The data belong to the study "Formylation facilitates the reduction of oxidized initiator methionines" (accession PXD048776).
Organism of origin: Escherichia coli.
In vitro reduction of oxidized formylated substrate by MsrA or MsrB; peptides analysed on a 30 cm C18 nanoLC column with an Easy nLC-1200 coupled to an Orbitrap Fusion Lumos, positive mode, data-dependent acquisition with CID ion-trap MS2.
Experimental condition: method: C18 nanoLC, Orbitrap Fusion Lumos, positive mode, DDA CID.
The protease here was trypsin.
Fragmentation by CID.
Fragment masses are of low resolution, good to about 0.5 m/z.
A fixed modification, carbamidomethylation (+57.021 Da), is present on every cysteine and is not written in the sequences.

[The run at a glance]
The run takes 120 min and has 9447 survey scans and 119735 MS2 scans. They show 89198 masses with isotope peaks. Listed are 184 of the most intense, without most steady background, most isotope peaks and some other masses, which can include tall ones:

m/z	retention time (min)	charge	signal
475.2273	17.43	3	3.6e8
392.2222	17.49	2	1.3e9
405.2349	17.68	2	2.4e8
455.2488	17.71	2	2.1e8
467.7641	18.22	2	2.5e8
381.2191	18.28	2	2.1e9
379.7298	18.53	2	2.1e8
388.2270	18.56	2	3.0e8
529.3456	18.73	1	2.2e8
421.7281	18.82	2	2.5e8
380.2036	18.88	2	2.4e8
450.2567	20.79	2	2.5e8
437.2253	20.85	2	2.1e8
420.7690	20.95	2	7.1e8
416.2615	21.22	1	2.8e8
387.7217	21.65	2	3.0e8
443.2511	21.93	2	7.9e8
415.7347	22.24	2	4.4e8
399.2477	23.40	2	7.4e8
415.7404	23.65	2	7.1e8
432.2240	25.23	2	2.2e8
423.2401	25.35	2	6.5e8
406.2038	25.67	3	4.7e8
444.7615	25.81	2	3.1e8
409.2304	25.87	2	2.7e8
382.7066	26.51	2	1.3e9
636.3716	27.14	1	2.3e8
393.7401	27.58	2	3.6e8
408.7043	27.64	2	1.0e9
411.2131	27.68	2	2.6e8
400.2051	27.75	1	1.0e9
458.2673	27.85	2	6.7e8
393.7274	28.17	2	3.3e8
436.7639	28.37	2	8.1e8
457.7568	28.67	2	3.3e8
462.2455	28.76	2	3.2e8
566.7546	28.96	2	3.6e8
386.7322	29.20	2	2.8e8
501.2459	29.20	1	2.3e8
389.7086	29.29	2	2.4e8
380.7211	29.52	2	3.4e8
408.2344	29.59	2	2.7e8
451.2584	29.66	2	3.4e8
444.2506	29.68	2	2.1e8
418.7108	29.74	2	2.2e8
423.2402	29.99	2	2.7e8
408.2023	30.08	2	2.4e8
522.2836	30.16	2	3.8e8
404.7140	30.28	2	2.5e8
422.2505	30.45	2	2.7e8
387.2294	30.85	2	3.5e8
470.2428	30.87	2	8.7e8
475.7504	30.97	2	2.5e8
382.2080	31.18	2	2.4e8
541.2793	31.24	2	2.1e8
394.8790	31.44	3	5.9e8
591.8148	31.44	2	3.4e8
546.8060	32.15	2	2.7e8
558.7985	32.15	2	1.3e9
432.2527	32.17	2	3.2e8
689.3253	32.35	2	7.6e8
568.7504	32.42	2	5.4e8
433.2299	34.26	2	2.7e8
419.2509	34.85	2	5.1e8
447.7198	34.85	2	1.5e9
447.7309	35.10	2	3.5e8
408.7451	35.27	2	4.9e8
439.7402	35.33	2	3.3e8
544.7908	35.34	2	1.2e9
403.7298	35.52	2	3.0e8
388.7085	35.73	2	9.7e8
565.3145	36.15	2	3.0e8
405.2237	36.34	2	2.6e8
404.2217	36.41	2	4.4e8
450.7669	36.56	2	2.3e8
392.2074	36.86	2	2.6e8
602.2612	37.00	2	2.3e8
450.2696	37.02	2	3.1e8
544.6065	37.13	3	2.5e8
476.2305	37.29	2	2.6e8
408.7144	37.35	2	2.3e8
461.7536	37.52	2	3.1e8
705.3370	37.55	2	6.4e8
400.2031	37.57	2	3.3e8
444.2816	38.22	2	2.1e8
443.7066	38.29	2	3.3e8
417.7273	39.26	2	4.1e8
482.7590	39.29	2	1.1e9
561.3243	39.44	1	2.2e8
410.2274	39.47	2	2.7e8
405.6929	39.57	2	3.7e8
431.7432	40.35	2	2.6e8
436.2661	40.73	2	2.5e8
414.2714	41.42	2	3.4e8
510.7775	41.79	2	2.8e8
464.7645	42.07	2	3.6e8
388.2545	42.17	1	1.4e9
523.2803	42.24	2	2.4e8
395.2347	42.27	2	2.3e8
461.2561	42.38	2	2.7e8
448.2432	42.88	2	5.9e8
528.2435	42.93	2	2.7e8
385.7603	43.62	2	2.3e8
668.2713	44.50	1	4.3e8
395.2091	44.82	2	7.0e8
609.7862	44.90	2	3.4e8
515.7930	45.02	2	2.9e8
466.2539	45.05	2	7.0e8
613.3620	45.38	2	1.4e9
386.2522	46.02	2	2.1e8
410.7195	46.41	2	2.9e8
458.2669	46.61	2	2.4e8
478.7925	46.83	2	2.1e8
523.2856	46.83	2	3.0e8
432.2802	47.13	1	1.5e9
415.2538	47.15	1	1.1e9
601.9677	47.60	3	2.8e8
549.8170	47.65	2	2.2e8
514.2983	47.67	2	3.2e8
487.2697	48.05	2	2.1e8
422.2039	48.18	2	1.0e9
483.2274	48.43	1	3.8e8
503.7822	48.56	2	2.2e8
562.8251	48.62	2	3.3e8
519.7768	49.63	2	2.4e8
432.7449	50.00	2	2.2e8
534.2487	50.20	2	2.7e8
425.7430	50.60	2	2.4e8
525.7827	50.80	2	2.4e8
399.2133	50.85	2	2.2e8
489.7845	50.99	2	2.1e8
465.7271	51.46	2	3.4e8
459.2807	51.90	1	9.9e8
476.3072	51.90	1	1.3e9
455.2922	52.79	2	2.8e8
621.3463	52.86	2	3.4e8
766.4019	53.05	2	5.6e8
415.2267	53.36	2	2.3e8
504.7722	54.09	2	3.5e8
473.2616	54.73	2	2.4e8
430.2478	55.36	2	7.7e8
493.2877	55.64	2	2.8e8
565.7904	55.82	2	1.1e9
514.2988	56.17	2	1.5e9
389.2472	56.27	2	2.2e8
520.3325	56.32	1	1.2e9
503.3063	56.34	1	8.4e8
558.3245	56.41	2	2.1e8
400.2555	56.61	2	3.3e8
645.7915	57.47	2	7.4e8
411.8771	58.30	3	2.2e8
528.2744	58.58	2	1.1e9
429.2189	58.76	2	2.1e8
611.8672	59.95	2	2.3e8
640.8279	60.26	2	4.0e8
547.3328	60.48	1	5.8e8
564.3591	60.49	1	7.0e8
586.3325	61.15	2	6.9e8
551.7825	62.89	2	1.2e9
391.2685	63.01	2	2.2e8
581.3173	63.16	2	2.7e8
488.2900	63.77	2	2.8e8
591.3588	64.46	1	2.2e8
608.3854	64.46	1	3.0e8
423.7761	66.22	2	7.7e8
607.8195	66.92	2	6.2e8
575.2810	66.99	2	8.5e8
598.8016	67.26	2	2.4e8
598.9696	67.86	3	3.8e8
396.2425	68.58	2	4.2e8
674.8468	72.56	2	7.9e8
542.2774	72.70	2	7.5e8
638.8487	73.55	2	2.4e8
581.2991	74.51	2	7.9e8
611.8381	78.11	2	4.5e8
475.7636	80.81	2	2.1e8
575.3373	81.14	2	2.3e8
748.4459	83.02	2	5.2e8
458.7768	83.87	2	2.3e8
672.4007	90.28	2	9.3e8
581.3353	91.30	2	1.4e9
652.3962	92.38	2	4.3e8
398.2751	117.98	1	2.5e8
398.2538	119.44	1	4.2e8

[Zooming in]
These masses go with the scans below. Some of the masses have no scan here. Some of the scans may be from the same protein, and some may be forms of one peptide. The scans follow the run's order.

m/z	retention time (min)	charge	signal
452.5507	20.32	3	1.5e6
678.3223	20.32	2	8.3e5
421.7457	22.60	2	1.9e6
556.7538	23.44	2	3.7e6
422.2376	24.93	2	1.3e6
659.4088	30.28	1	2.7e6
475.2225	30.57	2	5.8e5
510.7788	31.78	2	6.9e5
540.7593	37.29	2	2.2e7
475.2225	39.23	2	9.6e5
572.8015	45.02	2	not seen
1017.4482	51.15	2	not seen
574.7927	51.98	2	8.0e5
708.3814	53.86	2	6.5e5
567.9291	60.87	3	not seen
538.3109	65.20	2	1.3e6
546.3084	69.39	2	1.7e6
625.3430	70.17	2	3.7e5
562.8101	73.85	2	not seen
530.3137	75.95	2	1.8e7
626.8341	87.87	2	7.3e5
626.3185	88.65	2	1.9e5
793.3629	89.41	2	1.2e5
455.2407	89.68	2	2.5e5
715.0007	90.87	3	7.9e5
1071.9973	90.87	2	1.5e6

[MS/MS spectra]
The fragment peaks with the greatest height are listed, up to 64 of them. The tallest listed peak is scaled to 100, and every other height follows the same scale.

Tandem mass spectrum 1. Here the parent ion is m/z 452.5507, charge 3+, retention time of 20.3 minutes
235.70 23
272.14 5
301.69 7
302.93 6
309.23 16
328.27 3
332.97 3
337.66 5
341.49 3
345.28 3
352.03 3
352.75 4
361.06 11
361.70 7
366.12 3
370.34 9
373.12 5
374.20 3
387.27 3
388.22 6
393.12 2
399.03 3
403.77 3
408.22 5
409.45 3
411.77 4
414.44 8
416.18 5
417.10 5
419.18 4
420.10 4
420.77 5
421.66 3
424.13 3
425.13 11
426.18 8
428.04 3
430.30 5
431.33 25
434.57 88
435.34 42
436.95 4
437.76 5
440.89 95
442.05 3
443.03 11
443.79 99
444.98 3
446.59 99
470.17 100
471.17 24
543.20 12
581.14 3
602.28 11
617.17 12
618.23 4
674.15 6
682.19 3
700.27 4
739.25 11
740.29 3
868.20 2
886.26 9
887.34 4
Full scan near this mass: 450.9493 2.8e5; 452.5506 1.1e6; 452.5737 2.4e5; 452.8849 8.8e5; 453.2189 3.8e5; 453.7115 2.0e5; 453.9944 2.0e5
Top candidate: DHISQTGM[+15.9949]PPTR (99%)
Fragment matches:
373.12  y3
470.17  y4
235.70  y4^2
617.17  y5
309.23  y5^2
674.15  y6
337.66  y6^2
388.22  y7^2
366.12  b3
581.14  b5
682.19  b6
739.25  b7
370.34  b7^2
886.26  b8
443.79  b8^2
543.20  y10-18^2
361.06  b7-18^2
434.57  b8-18^2
425.13  a4
446.59  parent-18^3
471.17  y4 isotope
618.23  y5 isotope
740.29  b7 isotope
887.34  b8 isotope

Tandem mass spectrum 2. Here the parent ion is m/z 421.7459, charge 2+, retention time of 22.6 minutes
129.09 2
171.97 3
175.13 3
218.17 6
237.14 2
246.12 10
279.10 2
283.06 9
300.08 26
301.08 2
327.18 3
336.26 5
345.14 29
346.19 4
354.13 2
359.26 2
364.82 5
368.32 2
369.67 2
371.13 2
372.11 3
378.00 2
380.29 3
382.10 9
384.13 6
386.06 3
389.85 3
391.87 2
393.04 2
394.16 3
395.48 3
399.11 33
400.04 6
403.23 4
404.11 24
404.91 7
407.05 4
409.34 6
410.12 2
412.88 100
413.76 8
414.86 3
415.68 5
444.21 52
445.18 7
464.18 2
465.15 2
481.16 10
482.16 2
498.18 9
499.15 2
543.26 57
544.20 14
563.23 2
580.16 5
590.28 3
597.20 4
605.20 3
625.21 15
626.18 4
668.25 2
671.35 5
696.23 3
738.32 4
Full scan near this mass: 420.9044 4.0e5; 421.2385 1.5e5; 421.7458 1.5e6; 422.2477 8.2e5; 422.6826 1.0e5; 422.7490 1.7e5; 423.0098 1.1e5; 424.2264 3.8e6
Top candidate: NGQVVVAR (99%)
Fragment matches:
175.13  y1
246.12  y2
345.14  y3
444.21  y4
543.26  y5
671.35  y6
171.97  b2
300.08  b3
399.11  b4
498.18  b5
597.20  b6
668.25  b7
327.18  y3-18
283.06  b3-17
382.10  b4-17
481.16  b5-17
580.16  b6-17
412.88  parent-18^2
400.04  b4 isotope
445.18  y4 isotope
482.16  b5-17 isotope
499.15  b5 isotope
544.20  y5 isotope

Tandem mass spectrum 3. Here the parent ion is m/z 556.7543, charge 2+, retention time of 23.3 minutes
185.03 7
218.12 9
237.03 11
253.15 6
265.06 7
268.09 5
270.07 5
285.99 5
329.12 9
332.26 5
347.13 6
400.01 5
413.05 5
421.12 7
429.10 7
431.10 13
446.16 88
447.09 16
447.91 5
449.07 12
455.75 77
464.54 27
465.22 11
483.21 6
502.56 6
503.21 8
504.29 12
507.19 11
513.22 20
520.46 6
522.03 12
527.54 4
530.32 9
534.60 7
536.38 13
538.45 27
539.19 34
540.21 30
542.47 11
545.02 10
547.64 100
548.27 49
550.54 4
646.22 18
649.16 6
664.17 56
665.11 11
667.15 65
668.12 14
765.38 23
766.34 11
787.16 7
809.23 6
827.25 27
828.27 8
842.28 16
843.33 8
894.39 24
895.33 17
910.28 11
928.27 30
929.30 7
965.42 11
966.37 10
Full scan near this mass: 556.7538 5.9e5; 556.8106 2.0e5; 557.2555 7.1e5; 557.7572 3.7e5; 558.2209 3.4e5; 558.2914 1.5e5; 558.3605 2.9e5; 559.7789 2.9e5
Top candidate: SPTYW[+31.9898]NNAK (90%)
Fragment matches:
218.12  y2
446.16  y4
664.17  y5
827.25  y6
928.27  y7
464.54  y7^2
513.22  y8^2
185.03  b2
285.99  b3
449.07  b4
667.15  b5
429.10  y4-17
646.22  y5-18
809.23  y6-18
910.28  y7-18
455.75  y7-18^2
504.29  y8-18^2
268.09  b3-18
431.10  b4-18
649.16  b5-18
421.12  a4
547.64  parent-18^2
447.09  y4 isotope
665.11  y5 isotope
668.12  b5 isotope
828.27  y6 isotope
929.30  y7 isotope

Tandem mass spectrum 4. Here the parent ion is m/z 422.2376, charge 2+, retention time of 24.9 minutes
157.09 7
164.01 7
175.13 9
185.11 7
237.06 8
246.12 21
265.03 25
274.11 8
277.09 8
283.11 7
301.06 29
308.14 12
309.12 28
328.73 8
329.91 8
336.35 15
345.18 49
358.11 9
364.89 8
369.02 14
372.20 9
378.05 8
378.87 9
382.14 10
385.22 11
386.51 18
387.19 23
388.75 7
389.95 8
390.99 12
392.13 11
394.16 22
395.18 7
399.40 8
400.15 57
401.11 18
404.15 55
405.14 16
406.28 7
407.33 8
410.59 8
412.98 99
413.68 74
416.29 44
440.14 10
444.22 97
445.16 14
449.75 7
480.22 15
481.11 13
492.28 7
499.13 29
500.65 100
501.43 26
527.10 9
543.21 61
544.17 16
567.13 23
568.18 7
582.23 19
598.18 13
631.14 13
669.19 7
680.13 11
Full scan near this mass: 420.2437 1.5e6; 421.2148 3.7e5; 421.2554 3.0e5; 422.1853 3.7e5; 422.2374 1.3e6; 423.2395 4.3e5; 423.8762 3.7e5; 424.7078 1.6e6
Compared with scan 2, the neutral mass is about 0.98 Da heavier. Shared peaks include scan 2's y1, y2, y3, y4 and y5.
Top candidate: N[+0.9840]GQVVVAR (99%)
Fragment matches:
175.13  y1
246.12  y2
345.18  y3
444.22  y4
543.21  y5
336.35  y6^2
364.89  y7^2
301.06  b3
400.15  b4
499.13  b5
598.18  b6
669.19  b7
157.09  y1-18
283.11  b3-18
382.14  b4-18
412.98  parent-18^2
401.11  b4 isotope
445.16  y4 isotope
544.17  y5 isotope

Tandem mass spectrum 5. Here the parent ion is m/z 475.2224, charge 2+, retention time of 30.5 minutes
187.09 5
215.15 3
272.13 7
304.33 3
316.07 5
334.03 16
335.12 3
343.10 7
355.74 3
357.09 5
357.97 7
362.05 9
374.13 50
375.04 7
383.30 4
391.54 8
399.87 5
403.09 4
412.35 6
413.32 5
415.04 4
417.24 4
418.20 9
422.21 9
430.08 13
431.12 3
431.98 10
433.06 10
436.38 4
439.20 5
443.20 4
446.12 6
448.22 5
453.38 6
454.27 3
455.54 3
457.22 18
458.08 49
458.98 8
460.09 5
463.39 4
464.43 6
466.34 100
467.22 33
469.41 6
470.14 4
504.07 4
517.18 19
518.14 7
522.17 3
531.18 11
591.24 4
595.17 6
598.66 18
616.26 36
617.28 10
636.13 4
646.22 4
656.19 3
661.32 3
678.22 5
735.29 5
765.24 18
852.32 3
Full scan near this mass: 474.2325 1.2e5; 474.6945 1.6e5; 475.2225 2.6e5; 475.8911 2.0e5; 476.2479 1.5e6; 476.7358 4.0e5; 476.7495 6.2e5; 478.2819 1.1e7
Top candidate: DW[+31.9898]VVNER (90%)
Fragment matches:
418.20  y3
517.18  y4
616.26  y5
334.03  b2
433.06  b3
646.22  b5
316.07  b2-18
415.04  b3-18
466.34  parent-18^2
518.14  y4 isotope
617.28  y5 isotope

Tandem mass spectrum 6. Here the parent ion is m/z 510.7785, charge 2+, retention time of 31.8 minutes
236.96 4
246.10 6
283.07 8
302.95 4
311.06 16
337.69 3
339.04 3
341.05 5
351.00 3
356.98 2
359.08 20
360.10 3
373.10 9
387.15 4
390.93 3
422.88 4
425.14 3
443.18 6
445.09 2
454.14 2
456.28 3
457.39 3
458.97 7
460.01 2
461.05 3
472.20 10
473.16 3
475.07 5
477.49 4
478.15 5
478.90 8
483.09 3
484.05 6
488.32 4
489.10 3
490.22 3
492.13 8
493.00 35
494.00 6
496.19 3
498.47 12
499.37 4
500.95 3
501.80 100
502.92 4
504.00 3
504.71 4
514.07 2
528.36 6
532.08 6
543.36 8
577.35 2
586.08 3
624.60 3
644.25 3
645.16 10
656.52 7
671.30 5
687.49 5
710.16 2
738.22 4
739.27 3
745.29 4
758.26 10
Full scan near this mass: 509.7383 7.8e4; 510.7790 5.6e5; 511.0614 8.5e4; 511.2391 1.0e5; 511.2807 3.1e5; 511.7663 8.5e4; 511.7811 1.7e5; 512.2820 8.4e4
Top candidate: QM[+15.9949]TTAIIAR (98%)
Fragment matches:
246.10  y2
472.20  y4
543.36  y5
745.29  y7
373.10  y7^2
478.15  b4
461.05  b4-17
532.08  b5-17
645.16  b6-17
758.26  b7-17
359.08  y3 or b3-18
501.80  parent-18^2
473.16  y4 isotope

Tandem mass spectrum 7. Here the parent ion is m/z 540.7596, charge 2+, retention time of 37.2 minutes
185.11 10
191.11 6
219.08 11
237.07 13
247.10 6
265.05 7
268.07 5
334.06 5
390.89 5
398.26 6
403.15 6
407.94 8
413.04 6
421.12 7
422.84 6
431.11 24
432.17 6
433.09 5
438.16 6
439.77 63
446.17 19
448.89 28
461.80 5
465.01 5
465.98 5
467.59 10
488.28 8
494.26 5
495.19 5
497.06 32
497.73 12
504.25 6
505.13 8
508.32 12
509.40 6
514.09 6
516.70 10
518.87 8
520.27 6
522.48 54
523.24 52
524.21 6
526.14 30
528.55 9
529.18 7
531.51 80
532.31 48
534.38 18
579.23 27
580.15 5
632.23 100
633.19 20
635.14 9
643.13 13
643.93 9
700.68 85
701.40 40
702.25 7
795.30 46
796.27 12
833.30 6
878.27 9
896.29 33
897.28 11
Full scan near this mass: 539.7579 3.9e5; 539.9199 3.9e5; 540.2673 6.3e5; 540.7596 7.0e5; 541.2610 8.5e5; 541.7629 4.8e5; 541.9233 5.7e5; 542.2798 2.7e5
Against scan 3, this peptide measures about 31.99 Da lighter. The peaks in common include that scan's b2 and y4. Shifted by that mass, divided by the ion's charge: that scan's b5 to 635.14, y5 to 632.23, y6 to 795.30, y7 to 896.29, y7^2 to 448.89.
Top candidate: SPTYWNNAK (99%)
Fragment matches:
446.17  y4
632.23  y5
795.30  y6
398.26  y6^2
896.29  y7
448.89  y7^2
497.06  y8^2
185.11  b2
635.14  b5
878.27  y7-18
268.07  b3-18
431.11  b4-18
421.12  a4
531.51  parent-18^2
432.17  b4-18 isotope
633.19  y5 isotope
796.27  y6 isotope
897.28  y7 isotope

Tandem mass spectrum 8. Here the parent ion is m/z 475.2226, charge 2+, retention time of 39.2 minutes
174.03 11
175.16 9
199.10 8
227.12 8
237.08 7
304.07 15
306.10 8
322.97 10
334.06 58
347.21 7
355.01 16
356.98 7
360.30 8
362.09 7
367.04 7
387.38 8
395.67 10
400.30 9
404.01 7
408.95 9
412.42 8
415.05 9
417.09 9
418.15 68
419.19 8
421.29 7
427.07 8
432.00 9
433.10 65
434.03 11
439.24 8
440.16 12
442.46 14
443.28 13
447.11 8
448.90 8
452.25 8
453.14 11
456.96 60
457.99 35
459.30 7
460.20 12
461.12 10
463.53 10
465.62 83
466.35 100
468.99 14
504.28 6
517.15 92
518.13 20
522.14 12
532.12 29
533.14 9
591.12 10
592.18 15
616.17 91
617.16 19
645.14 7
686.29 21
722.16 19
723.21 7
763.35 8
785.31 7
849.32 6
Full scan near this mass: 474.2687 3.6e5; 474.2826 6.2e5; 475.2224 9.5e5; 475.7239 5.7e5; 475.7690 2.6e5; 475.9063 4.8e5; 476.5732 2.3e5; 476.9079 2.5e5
The same precursor as scan 5, but 9 min later. The peaks in common include that scan's b2, b3, y3, y4 and y5.
Top candidate: DW[+31.9898]VVNER (85%) / anything else (15%)
Fragment matches:
304.07  y2
418.15  y3
517.15  y4
616.17  y5
334.06  b2
433.10  b3
532.12  b4
415.05  b3-18
306.10  a2
466.35  parent-18^2
419.19  y3 isotope
434.03  b3 isotope
518.13  y4 isotope
533.14  b4 isotope
617.16  y5 isotope

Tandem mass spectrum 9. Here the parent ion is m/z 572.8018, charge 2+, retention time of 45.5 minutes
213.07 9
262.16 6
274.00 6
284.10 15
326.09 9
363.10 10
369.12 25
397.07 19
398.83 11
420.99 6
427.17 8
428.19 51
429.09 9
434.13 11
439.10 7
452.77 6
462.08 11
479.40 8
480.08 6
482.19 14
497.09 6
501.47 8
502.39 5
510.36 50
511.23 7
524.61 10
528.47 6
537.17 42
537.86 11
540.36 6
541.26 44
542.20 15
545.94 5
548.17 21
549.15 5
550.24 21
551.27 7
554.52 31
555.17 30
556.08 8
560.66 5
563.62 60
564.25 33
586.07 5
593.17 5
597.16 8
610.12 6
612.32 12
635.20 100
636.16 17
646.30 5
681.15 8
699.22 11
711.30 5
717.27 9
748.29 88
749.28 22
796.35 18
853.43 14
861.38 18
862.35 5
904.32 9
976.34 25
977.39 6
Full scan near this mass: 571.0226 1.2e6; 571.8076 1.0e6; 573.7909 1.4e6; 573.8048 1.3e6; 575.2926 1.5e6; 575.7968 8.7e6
Top candidate: APDILSNATSR (99%)
Fragment matches:
262.16  y2
363.10  y3
434.13  y4
548.17  y5
635.20  y6
748.29  y7
861.38  y8
976.34  y9
537.17  y10^2
284.10  b3
397.07  b4
597.16  b6
711.30  b7
369.12  a4
482.19  a5
563.62  parent-18^2
549.15  y5 isotope
636.16  y6 isotope
749.28  y7 isotope
862.35  y8 isotope
977.39  y9 isotope

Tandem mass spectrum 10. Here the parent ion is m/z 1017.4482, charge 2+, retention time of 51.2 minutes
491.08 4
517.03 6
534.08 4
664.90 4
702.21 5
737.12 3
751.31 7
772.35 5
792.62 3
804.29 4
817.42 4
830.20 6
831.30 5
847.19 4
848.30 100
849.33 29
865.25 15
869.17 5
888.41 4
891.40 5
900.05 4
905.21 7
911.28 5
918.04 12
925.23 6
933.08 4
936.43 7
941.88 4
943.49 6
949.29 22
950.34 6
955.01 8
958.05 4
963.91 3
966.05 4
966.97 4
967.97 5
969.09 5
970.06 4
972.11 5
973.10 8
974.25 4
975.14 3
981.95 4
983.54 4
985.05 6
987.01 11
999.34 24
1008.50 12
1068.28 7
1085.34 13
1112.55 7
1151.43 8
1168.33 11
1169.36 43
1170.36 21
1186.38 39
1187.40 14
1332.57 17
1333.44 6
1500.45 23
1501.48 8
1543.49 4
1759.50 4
Top candidate: AQGNM[+31.9898]PAYGYTPPYTDGAK (85%) / anything else (15%)
Fragment matches:
491.08  y5
751.31  y7
848.30  y8
949.29  y9
1112.55  y10
1169.36  y11
1332.57  y12
1500.45  y14
918.04  y17^2
981.95  y18^2
534.08  b5
702.21  b7
865.25  b8
1085.34  b10
1186.38  b11
1543.49  b14
1151.43  y11-18
517.03  b5-17
847.19  b8-18
905.21  b9-17
1068.28  b10-17
1168.33  b11-18
1008.50  parent-18^2
849.33  y8 isotope
950.34  y9 isotope
1170.36  y11 isotope
1187.40  b11 isotope
1333.44  y12 isotope
1501.48  y14 isotope

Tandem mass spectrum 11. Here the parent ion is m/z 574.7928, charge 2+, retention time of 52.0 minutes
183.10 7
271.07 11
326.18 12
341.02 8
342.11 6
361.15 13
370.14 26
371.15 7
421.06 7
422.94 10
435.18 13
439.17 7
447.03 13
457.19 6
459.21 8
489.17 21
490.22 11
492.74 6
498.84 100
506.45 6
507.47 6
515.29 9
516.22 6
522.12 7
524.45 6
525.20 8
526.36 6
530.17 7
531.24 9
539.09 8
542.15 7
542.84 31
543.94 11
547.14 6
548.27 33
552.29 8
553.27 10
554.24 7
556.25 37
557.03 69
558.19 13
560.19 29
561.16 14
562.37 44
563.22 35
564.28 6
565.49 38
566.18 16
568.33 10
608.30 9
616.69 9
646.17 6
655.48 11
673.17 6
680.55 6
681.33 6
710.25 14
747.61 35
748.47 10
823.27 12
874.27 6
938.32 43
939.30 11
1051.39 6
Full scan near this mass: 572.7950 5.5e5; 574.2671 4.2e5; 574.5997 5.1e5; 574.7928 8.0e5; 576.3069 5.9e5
Top candidate: PLDLM[+15.9949]QPYR (98%)
Fragment matches:
435.18  y3
563.22  y4
710.25  y5
823.27  y6
938.32  y7
1051.39  y8
326.18  b3
439.17  b4
183.10  a2
565.49  parent-18^2
564.28  y4 isotope
939.30  y7 isotope

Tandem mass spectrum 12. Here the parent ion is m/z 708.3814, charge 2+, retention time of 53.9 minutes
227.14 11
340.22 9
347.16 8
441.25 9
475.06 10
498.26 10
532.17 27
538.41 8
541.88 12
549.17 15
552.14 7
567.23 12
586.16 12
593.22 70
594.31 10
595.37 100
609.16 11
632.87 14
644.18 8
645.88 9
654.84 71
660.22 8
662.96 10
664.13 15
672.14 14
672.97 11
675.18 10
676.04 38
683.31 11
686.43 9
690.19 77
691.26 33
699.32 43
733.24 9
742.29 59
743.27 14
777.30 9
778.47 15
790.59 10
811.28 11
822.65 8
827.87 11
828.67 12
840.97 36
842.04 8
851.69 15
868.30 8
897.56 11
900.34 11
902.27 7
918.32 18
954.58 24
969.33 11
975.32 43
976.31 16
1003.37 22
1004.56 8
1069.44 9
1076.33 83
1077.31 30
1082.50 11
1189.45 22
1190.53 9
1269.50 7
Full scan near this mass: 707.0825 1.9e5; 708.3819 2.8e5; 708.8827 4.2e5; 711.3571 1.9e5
Top candidate: ILITGCP[+15.9949]IGGAAEK (70%) / anything else (30%)
Fragment matches:
347.16  y3
475.06  y5
532.17  y6
918.32  y9
975.32  y10
1076.33  y11
1189.45  y12
595.37  y12^2
227.14  b2
340.22  b3
441.25  b4
498.26  b5
1069.44  b11
1269.50  b13
900.34  y9-18
699.32  parent-18^2
976.31  y10 isotope
1077.31  y11 isotope
1190.53  y12 isotope

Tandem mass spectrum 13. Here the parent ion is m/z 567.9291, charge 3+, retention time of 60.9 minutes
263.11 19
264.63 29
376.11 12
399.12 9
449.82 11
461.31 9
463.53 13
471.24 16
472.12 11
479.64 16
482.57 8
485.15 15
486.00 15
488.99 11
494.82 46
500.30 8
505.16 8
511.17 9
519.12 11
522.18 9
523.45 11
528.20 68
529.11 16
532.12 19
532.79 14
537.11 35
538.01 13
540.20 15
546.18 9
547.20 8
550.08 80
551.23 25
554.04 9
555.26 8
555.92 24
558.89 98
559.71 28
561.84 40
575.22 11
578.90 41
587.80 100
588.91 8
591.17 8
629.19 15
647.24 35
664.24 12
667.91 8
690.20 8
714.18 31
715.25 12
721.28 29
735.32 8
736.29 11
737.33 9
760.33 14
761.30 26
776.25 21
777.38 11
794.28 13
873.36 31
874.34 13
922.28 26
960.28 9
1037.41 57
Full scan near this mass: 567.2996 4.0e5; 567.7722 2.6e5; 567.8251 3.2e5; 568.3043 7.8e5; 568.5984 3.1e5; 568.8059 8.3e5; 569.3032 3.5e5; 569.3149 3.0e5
Top candidate: FHDWQPDFTPANAR (90%)
Fragment matches:
528.20  y5
264.63  y5^2
629.19  y6
776.25  y7
494.82  y9^2
558.89  y10^2
714.18  b5
463.53  b7^2
537.11  b8^2
587.80  b9^2
511.17  y5-17
794.28  b6-17
578.90  b9-18^2
561.84  parent-18^3
529.11  y5 isotope
715.25  b5 isotope
777.38  y7 isotope

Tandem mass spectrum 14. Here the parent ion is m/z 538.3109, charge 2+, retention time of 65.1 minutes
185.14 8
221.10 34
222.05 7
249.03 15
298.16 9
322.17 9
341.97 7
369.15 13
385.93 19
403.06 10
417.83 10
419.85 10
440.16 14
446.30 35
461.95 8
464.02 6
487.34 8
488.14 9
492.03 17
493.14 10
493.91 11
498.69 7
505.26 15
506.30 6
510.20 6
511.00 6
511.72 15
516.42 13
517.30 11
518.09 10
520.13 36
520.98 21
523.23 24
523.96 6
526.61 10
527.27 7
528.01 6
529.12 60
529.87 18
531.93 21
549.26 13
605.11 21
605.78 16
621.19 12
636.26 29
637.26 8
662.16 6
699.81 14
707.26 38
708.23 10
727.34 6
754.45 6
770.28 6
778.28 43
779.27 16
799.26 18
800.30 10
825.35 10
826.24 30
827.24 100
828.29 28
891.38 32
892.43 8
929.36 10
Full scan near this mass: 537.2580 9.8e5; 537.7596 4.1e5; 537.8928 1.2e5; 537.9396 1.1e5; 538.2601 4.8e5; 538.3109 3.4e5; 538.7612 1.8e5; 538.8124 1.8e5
Top candidate: LAIAASSLW[+15.9949]K (90%)
Fragment matches:
549.26  y4
636.26  y5
707.26  y6
778.28  y7
891.38  y8
446.30  y8^2
185.14  b2
298.16  b3
369.15  b4
440.16  b5
527.27  b6
727.34  b8
929.36  b9
510.20  b6-17
529.12  parent-18^2
637.26  y5 isotope
708.23  y6 isotope
779.27  y7 isotope
892.43  y8 isotope

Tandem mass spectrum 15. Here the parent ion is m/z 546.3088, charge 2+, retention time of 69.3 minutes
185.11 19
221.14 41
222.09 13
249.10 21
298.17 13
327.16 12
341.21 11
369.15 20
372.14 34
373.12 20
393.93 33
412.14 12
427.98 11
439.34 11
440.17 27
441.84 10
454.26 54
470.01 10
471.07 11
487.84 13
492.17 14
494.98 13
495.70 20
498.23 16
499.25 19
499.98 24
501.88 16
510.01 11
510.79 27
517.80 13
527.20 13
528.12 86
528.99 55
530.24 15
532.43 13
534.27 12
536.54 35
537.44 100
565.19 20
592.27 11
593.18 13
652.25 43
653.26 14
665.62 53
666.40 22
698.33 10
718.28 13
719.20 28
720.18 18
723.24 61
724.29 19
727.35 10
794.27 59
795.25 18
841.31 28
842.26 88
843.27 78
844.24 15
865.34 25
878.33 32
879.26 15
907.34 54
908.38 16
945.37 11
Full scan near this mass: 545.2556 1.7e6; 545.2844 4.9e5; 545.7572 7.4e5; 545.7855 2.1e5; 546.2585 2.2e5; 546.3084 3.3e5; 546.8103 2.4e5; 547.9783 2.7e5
Against scan 14, this peptide measures about 16.00 Da heavier. Recurring here: that scan's b2, b3, b4, b5, b6 and b8. Shifted by that mass: scan 14's b9 to 945.37, y4 to 565.19, y5 to 652.25, y6 to 723.24, y7 to 794.27.
Top candidate: LAIAASSLW[+31.9898]K (90%)
Fragment matches:
565.19  y4
652.25  y5
723.24  y6
794.27  y7
907.34  y8
454.26  y8^2
185.11  b2
298.17  b3
369.15  b4
440.17  b5
527.20  b6
727.35  b8
945.37  b9
341.21  a4
499.25  a6
537.44  parent-18^2
653.26  y5 isotope
724.29  y6 isotope
795.25  y7 isotope
908.38  y8 isotope

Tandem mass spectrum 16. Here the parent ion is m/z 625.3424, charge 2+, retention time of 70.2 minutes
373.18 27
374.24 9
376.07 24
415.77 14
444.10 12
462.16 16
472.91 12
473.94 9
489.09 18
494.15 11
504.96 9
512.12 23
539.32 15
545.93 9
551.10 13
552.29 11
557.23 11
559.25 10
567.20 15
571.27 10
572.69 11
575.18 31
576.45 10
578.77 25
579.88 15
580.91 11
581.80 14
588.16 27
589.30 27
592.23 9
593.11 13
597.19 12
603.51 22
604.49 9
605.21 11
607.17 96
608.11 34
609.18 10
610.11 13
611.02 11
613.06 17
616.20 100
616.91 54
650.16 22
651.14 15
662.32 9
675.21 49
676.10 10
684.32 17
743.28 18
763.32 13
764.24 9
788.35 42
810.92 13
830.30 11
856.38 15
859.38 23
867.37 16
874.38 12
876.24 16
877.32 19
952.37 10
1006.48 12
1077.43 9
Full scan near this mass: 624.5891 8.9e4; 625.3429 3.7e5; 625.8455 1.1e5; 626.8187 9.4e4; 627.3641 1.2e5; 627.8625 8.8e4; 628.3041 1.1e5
Top candidate: ATAFAISVINDK (99%)
Fragment matches:
376.07  y3
489.09  y4
588.16  y5
675.21  y6
788.35  y7
859.38  y8
1006.48  y9
1077.43  y10
539.32  y10^2
462.16  b5
575.18  b6
662.32  b7
874.38  b9
444.10  b5-18
557.23  b6-18
743.28  b8-18
856.38  b9-18
616.20  parent-18^2
676.10  y6 isotope

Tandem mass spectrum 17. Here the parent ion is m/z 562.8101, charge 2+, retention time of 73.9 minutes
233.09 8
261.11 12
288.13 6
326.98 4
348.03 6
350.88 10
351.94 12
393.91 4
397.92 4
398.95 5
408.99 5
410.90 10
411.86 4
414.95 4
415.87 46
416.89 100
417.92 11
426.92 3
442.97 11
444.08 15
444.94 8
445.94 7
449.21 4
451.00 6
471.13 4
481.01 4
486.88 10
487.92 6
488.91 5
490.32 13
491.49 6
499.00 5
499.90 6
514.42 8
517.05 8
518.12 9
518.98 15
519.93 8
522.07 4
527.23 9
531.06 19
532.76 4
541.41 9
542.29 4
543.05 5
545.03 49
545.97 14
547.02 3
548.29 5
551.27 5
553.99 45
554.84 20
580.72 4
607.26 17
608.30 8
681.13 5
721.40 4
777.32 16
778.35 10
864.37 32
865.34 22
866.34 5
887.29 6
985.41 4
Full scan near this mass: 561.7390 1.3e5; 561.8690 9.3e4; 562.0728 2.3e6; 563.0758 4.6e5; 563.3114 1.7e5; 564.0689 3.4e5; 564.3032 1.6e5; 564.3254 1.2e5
Top candidate: M[+15.9949]LSGLYGVLR (99%)
Fragment matches:
288.13  y2
444.08  y4
607.26  y5
777.32  y7
864.37  y8
261.11  b2
348.03  b3
518.12  b5
681.13  b6
233.09  a2
553.99  parent-18^2
608.30  y5 isotope
778.35  y7 isotope
865.34  y8 isotope

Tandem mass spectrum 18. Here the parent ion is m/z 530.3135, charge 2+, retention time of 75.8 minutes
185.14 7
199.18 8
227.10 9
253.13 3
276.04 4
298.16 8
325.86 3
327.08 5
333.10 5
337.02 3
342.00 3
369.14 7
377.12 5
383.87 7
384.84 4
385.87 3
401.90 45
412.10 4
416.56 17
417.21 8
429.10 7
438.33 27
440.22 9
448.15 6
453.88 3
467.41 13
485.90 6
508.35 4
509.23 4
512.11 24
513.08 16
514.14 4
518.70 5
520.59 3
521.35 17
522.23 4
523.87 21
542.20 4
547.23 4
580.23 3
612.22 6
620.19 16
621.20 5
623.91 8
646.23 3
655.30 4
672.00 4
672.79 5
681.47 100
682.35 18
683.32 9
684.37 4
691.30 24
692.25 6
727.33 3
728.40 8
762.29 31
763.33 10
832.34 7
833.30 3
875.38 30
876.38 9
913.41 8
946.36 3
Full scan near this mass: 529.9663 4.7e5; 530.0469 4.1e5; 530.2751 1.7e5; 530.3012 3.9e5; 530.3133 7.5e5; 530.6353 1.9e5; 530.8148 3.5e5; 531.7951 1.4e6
Relative to scan 14, this peptide measures about 15.99 Da lighter. Shared peaks include that scan's b2, b3, b4, b5 and b8. Shifted by that mass: scan 14's b9 to 913.41, y5 to 620.19, y6 to 691.30, y7 to 762.29, y8 to 875.38.
Top candidate: LAIAASSLWK (99%)
Fragment matches:
333.10  y2
620.19  y5
691.30  y6
762.29  y7
875.38  y8
438.33  y8^2
946.36  y9
185.14  b2
298.16  b3
369.14  b4
440.22  b5
727.33  b8
913.41  b9
509.23  b6-18
521.35  parent-18^2
621.20  y5 isotope
692.25  y6 isotope
763.33  y7 isotope
876.38  y8 isotope

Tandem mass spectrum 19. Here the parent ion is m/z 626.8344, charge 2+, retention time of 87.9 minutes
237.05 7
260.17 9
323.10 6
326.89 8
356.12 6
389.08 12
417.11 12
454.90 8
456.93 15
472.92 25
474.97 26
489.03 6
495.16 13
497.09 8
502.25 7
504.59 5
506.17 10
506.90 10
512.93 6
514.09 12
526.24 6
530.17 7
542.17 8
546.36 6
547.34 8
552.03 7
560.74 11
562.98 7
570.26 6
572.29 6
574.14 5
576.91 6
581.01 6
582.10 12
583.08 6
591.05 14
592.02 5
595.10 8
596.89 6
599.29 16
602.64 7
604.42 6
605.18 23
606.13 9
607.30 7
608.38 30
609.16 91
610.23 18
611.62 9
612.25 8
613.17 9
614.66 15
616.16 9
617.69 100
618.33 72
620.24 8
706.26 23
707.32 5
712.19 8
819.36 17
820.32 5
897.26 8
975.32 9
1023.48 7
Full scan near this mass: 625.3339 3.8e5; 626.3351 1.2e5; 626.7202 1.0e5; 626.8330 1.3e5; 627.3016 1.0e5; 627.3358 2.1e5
Top candidate: QTGFLTVMDLK (99%)
Fragment matches:
260.17  y2
506.17  y4
605.18  y5
706.26  y6
819.36  y7
1023.48  y9
547.34  b5
417.11  b4-17
530.17  b5-17
975.32  b9-18
620.24  a6
617.69  parent-18^2
606.13  y5 isotope
707.32  y6 isotope
820.32  y7 isotope

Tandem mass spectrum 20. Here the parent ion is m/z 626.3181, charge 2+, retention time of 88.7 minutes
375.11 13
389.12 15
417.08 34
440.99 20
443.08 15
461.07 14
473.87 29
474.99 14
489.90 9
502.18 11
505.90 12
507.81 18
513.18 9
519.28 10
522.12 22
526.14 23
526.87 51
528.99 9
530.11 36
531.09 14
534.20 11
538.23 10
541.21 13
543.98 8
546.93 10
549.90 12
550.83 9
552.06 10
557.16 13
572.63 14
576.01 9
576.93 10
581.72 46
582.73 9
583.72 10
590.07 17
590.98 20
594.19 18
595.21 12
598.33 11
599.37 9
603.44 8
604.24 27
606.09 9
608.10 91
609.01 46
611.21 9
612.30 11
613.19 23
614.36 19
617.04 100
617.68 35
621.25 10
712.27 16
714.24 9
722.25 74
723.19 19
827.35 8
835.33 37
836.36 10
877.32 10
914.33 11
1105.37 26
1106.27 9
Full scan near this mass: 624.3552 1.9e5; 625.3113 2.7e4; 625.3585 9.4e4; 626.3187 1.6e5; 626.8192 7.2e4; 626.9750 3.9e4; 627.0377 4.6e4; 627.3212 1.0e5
Top candidate: [-17.0265]-QTGFLTVM[+15.9949]DLK (99%)
Fragment matches:
375.11  y3
522.12  y4
621.25  y5
722.25  y6
835.33  y7
417.08  b4
530.11  b5
877.32  b8
1105.37  b10
604.24  y5-17
613.19  b6-18
712.27  b7-18
389.12  a4
617.04  parent-18^2
531.09  b5 isotope
723.19  y6 isotope
836.36  y7 isotope
1106.27  b10 isotope

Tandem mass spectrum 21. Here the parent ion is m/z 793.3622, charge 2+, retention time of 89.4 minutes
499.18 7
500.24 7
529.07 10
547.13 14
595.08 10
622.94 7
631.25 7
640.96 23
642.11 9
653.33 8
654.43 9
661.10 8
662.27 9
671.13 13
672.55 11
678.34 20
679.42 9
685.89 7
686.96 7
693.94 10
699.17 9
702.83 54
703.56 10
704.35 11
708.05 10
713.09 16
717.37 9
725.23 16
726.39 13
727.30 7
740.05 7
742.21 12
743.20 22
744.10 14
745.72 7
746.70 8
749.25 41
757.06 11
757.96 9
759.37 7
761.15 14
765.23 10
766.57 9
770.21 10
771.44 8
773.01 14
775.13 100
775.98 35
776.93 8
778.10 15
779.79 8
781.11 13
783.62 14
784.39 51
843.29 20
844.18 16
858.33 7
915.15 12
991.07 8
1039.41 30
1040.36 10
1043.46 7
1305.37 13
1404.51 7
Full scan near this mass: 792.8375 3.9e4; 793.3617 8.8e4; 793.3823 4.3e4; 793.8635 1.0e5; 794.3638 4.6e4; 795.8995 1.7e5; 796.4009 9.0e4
Top candidate: WSDGTPVTAQDFVY (99%)
Fragment matches:
671.13  y5
742.21  y6
843.29  y7
1039.41  y9
547.13  b5
743.20  b7
915.15  b9
1043.46  b10
1305.37  b12
1404.51  b13
529.07  b5-18
725.23  b7-18 or y6-17
784.39  parent-18^2
1040.36  y9 isotope

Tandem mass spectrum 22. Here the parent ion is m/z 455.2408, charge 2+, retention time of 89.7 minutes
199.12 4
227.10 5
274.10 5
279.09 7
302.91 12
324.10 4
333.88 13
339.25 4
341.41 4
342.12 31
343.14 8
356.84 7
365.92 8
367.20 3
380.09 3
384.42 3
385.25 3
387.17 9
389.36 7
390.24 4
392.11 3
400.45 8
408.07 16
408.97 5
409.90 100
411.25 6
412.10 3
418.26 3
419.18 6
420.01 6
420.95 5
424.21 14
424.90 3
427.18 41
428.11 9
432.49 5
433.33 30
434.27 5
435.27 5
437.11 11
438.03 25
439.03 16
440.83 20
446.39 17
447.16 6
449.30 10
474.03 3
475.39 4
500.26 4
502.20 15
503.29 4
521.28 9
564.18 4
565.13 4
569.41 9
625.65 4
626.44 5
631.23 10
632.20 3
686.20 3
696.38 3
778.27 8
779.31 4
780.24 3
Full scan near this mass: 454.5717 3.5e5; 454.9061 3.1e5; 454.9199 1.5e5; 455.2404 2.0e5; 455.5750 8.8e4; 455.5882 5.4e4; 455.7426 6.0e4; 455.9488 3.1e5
Top candidate: VAAFIEM[+15.9949]L (90%)
Fragment matches:
279.09  y2
408.07  y3
521.28  y4
502.20  b5
631.23  b6
778.27  b7
446.39  parent-18^2
408.97  y3 isotope
503.29  b5 isotope
632.20  b6 isotope
779.31  b7 isotope

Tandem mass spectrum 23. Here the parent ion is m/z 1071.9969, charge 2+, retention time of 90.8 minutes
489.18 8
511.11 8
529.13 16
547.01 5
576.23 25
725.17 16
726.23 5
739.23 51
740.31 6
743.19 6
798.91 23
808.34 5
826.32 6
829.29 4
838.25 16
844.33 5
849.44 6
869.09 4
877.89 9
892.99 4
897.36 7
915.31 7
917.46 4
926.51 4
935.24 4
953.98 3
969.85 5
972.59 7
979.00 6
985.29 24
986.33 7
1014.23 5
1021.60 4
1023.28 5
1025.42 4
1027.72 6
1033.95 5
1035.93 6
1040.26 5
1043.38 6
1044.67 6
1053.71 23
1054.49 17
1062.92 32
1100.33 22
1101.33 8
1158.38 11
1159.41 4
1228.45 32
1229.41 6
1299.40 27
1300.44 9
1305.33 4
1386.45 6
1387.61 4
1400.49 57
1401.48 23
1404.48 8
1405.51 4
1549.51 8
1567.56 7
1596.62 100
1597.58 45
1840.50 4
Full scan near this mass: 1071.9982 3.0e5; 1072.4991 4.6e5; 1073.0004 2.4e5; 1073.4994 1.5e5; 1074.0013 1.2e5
Against scan 21, this peptide measures about 557.27 Da heavier. Recurring here: that scan's b5, b7, b9, b10, b12 and b13. Shifted by that mass: scan 21's y5 to 1228.45 (y9 here), y6 to 1299.40 (y10 here), y7 to 1400.49 (y11 here), y9 to 1596.62 (y13 here).
Top candidate: WSDGTPVTAQDFVYSWQR (99%)
Fragment matches:
489.18  y3
576.23  y4
739.23  y5
838.25  y6
985.29  y7
1100.33  y8
1228.45  y9
1299.40  y10
1400.49  y11
1596.62  y13
798.91  y13^2
849.44  y14^2
877.89  y15^2
935.24  y16^2
979.00  y17^2
547.01  b5
743.19  b7
844.33  b8
915.31  b9
1043.38  b10
1158.38  b11
1305.33  b12
1404.48  b13
1567.56  b14
969.85  y17-18^2
529.13  b5-18
725.17  b7-18
826.32  b8-18
897.36  b9-18
1025.42  b10-18
1386.45  b13-18
1549.51  b14-18
1062.92  parent-18^2
726.23  b7-18 isotope
740.31  y5 isotope
986.33  y7 isotope
1101.33  y8 isotope
1159.41  b11 isotope
1229.41  y9 isotope
1300.44  y10 isotope
1401.48  y11 isotope
1405.51  b13 isotope
1597.58  y13 isotope

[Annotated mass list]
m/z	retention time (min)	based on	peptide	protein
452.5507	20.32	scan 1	DHISQTGM[+15.9949]PPTR	lexA
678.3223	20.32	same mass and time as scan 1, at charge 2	DHISQTGM[+15.9949]PPTR	lexA
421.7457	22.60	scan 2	NGQVVVAR	lexA
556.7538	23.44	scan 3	SPTYW[+31.9898]NNAK	oppA
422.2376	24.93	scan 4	N[+0.9840]GQVVVAR	lexA
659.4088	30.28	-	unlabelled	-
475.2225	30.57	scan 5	DW[+31.9898]VVNER	oppA
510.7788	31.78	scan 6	QM[+15.9949]TTAIIAR	gntR
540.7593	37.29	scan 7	SPTYWNNAK	oppA
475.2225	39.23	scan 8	DW[+31.9898]VVNER	oppA
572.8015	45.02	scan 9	APDILSNATSR	gntR
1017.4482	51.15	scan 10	AQGNM[+31.9898]PAYGYTPPYTDGAK	oppA
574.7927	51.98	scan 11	PLDLM[+15.9949]QPYR	yaaA
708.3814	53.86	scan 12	ILITGCP[+15.9949]IGGAAEK (uncertain)	yjiM, if the peptide is right
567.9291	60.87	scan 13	FHDWQPDFTPANAR	yaaA
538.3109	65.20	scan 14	LAIAASSLW[+15.9949]K	oppA
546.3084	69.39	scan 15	LAIAASSLW[+31.9898]K	oppA
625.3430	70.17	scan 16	ATAFAISVINDK	yibA
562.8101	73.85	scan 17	M[+15.9949]LSGLYGVLR	yaaA
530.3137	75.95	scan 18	LAIAASSLWK	oppA
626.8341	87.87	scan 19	QTGFLTVMDLK	yjiM
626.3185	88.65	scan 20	[-17.0265]-QTGFLTVM[+15.9949]DLK	yjiM
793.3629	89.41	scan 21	WSDGTPVTAQDFVY	oppA
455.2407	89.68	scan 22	VAAFIEM[+15.9949]L	yjiM
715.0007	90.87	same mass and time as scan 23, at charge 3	WSDGTPVTAQDFVYSWQR	oppA
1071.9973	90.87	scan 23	WSDGTPVTAQDFVYSWQR	oppA

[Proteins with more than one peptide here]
- Scans 1, 2 and 4: 2 peptides of LexA repressor (lexA, P0A7C4). These scans cover residues 17-28 and 141-148 of its 202 residues.
- Scans 3, 5, 7, 8, 10, 14, 15, 18, 21 and 23: 6 peptides of Periplasmic oligopeptide-binding protein OppA (oppA, P23843). These scans cover residues 108-125, 221-227, 233-241, 334-352 and 400-409 of its 543 residues.
- Scans 6 and 9: 2 peptides of HTH-type transcriptional regulator GntR (gntR, P0ACP5). These scans cover residues 54-64 and 170-178 of its 331 residues.
- Scans 11, 13 and 17: 3 peptides of DNA-binding and peroxide stress resistance protein YaaA (yaaA, P0A8I3). These scans cover residues 64-77 and 110-128 of its 258 residues.
- Scans 19, 20 and 22: 2 peptides of Putative dehydratase subunit YjiM (yjiM, P39384). These scans cover residues 19-29 and 376-383 of its 383 residues. Scan 12 may belong here too.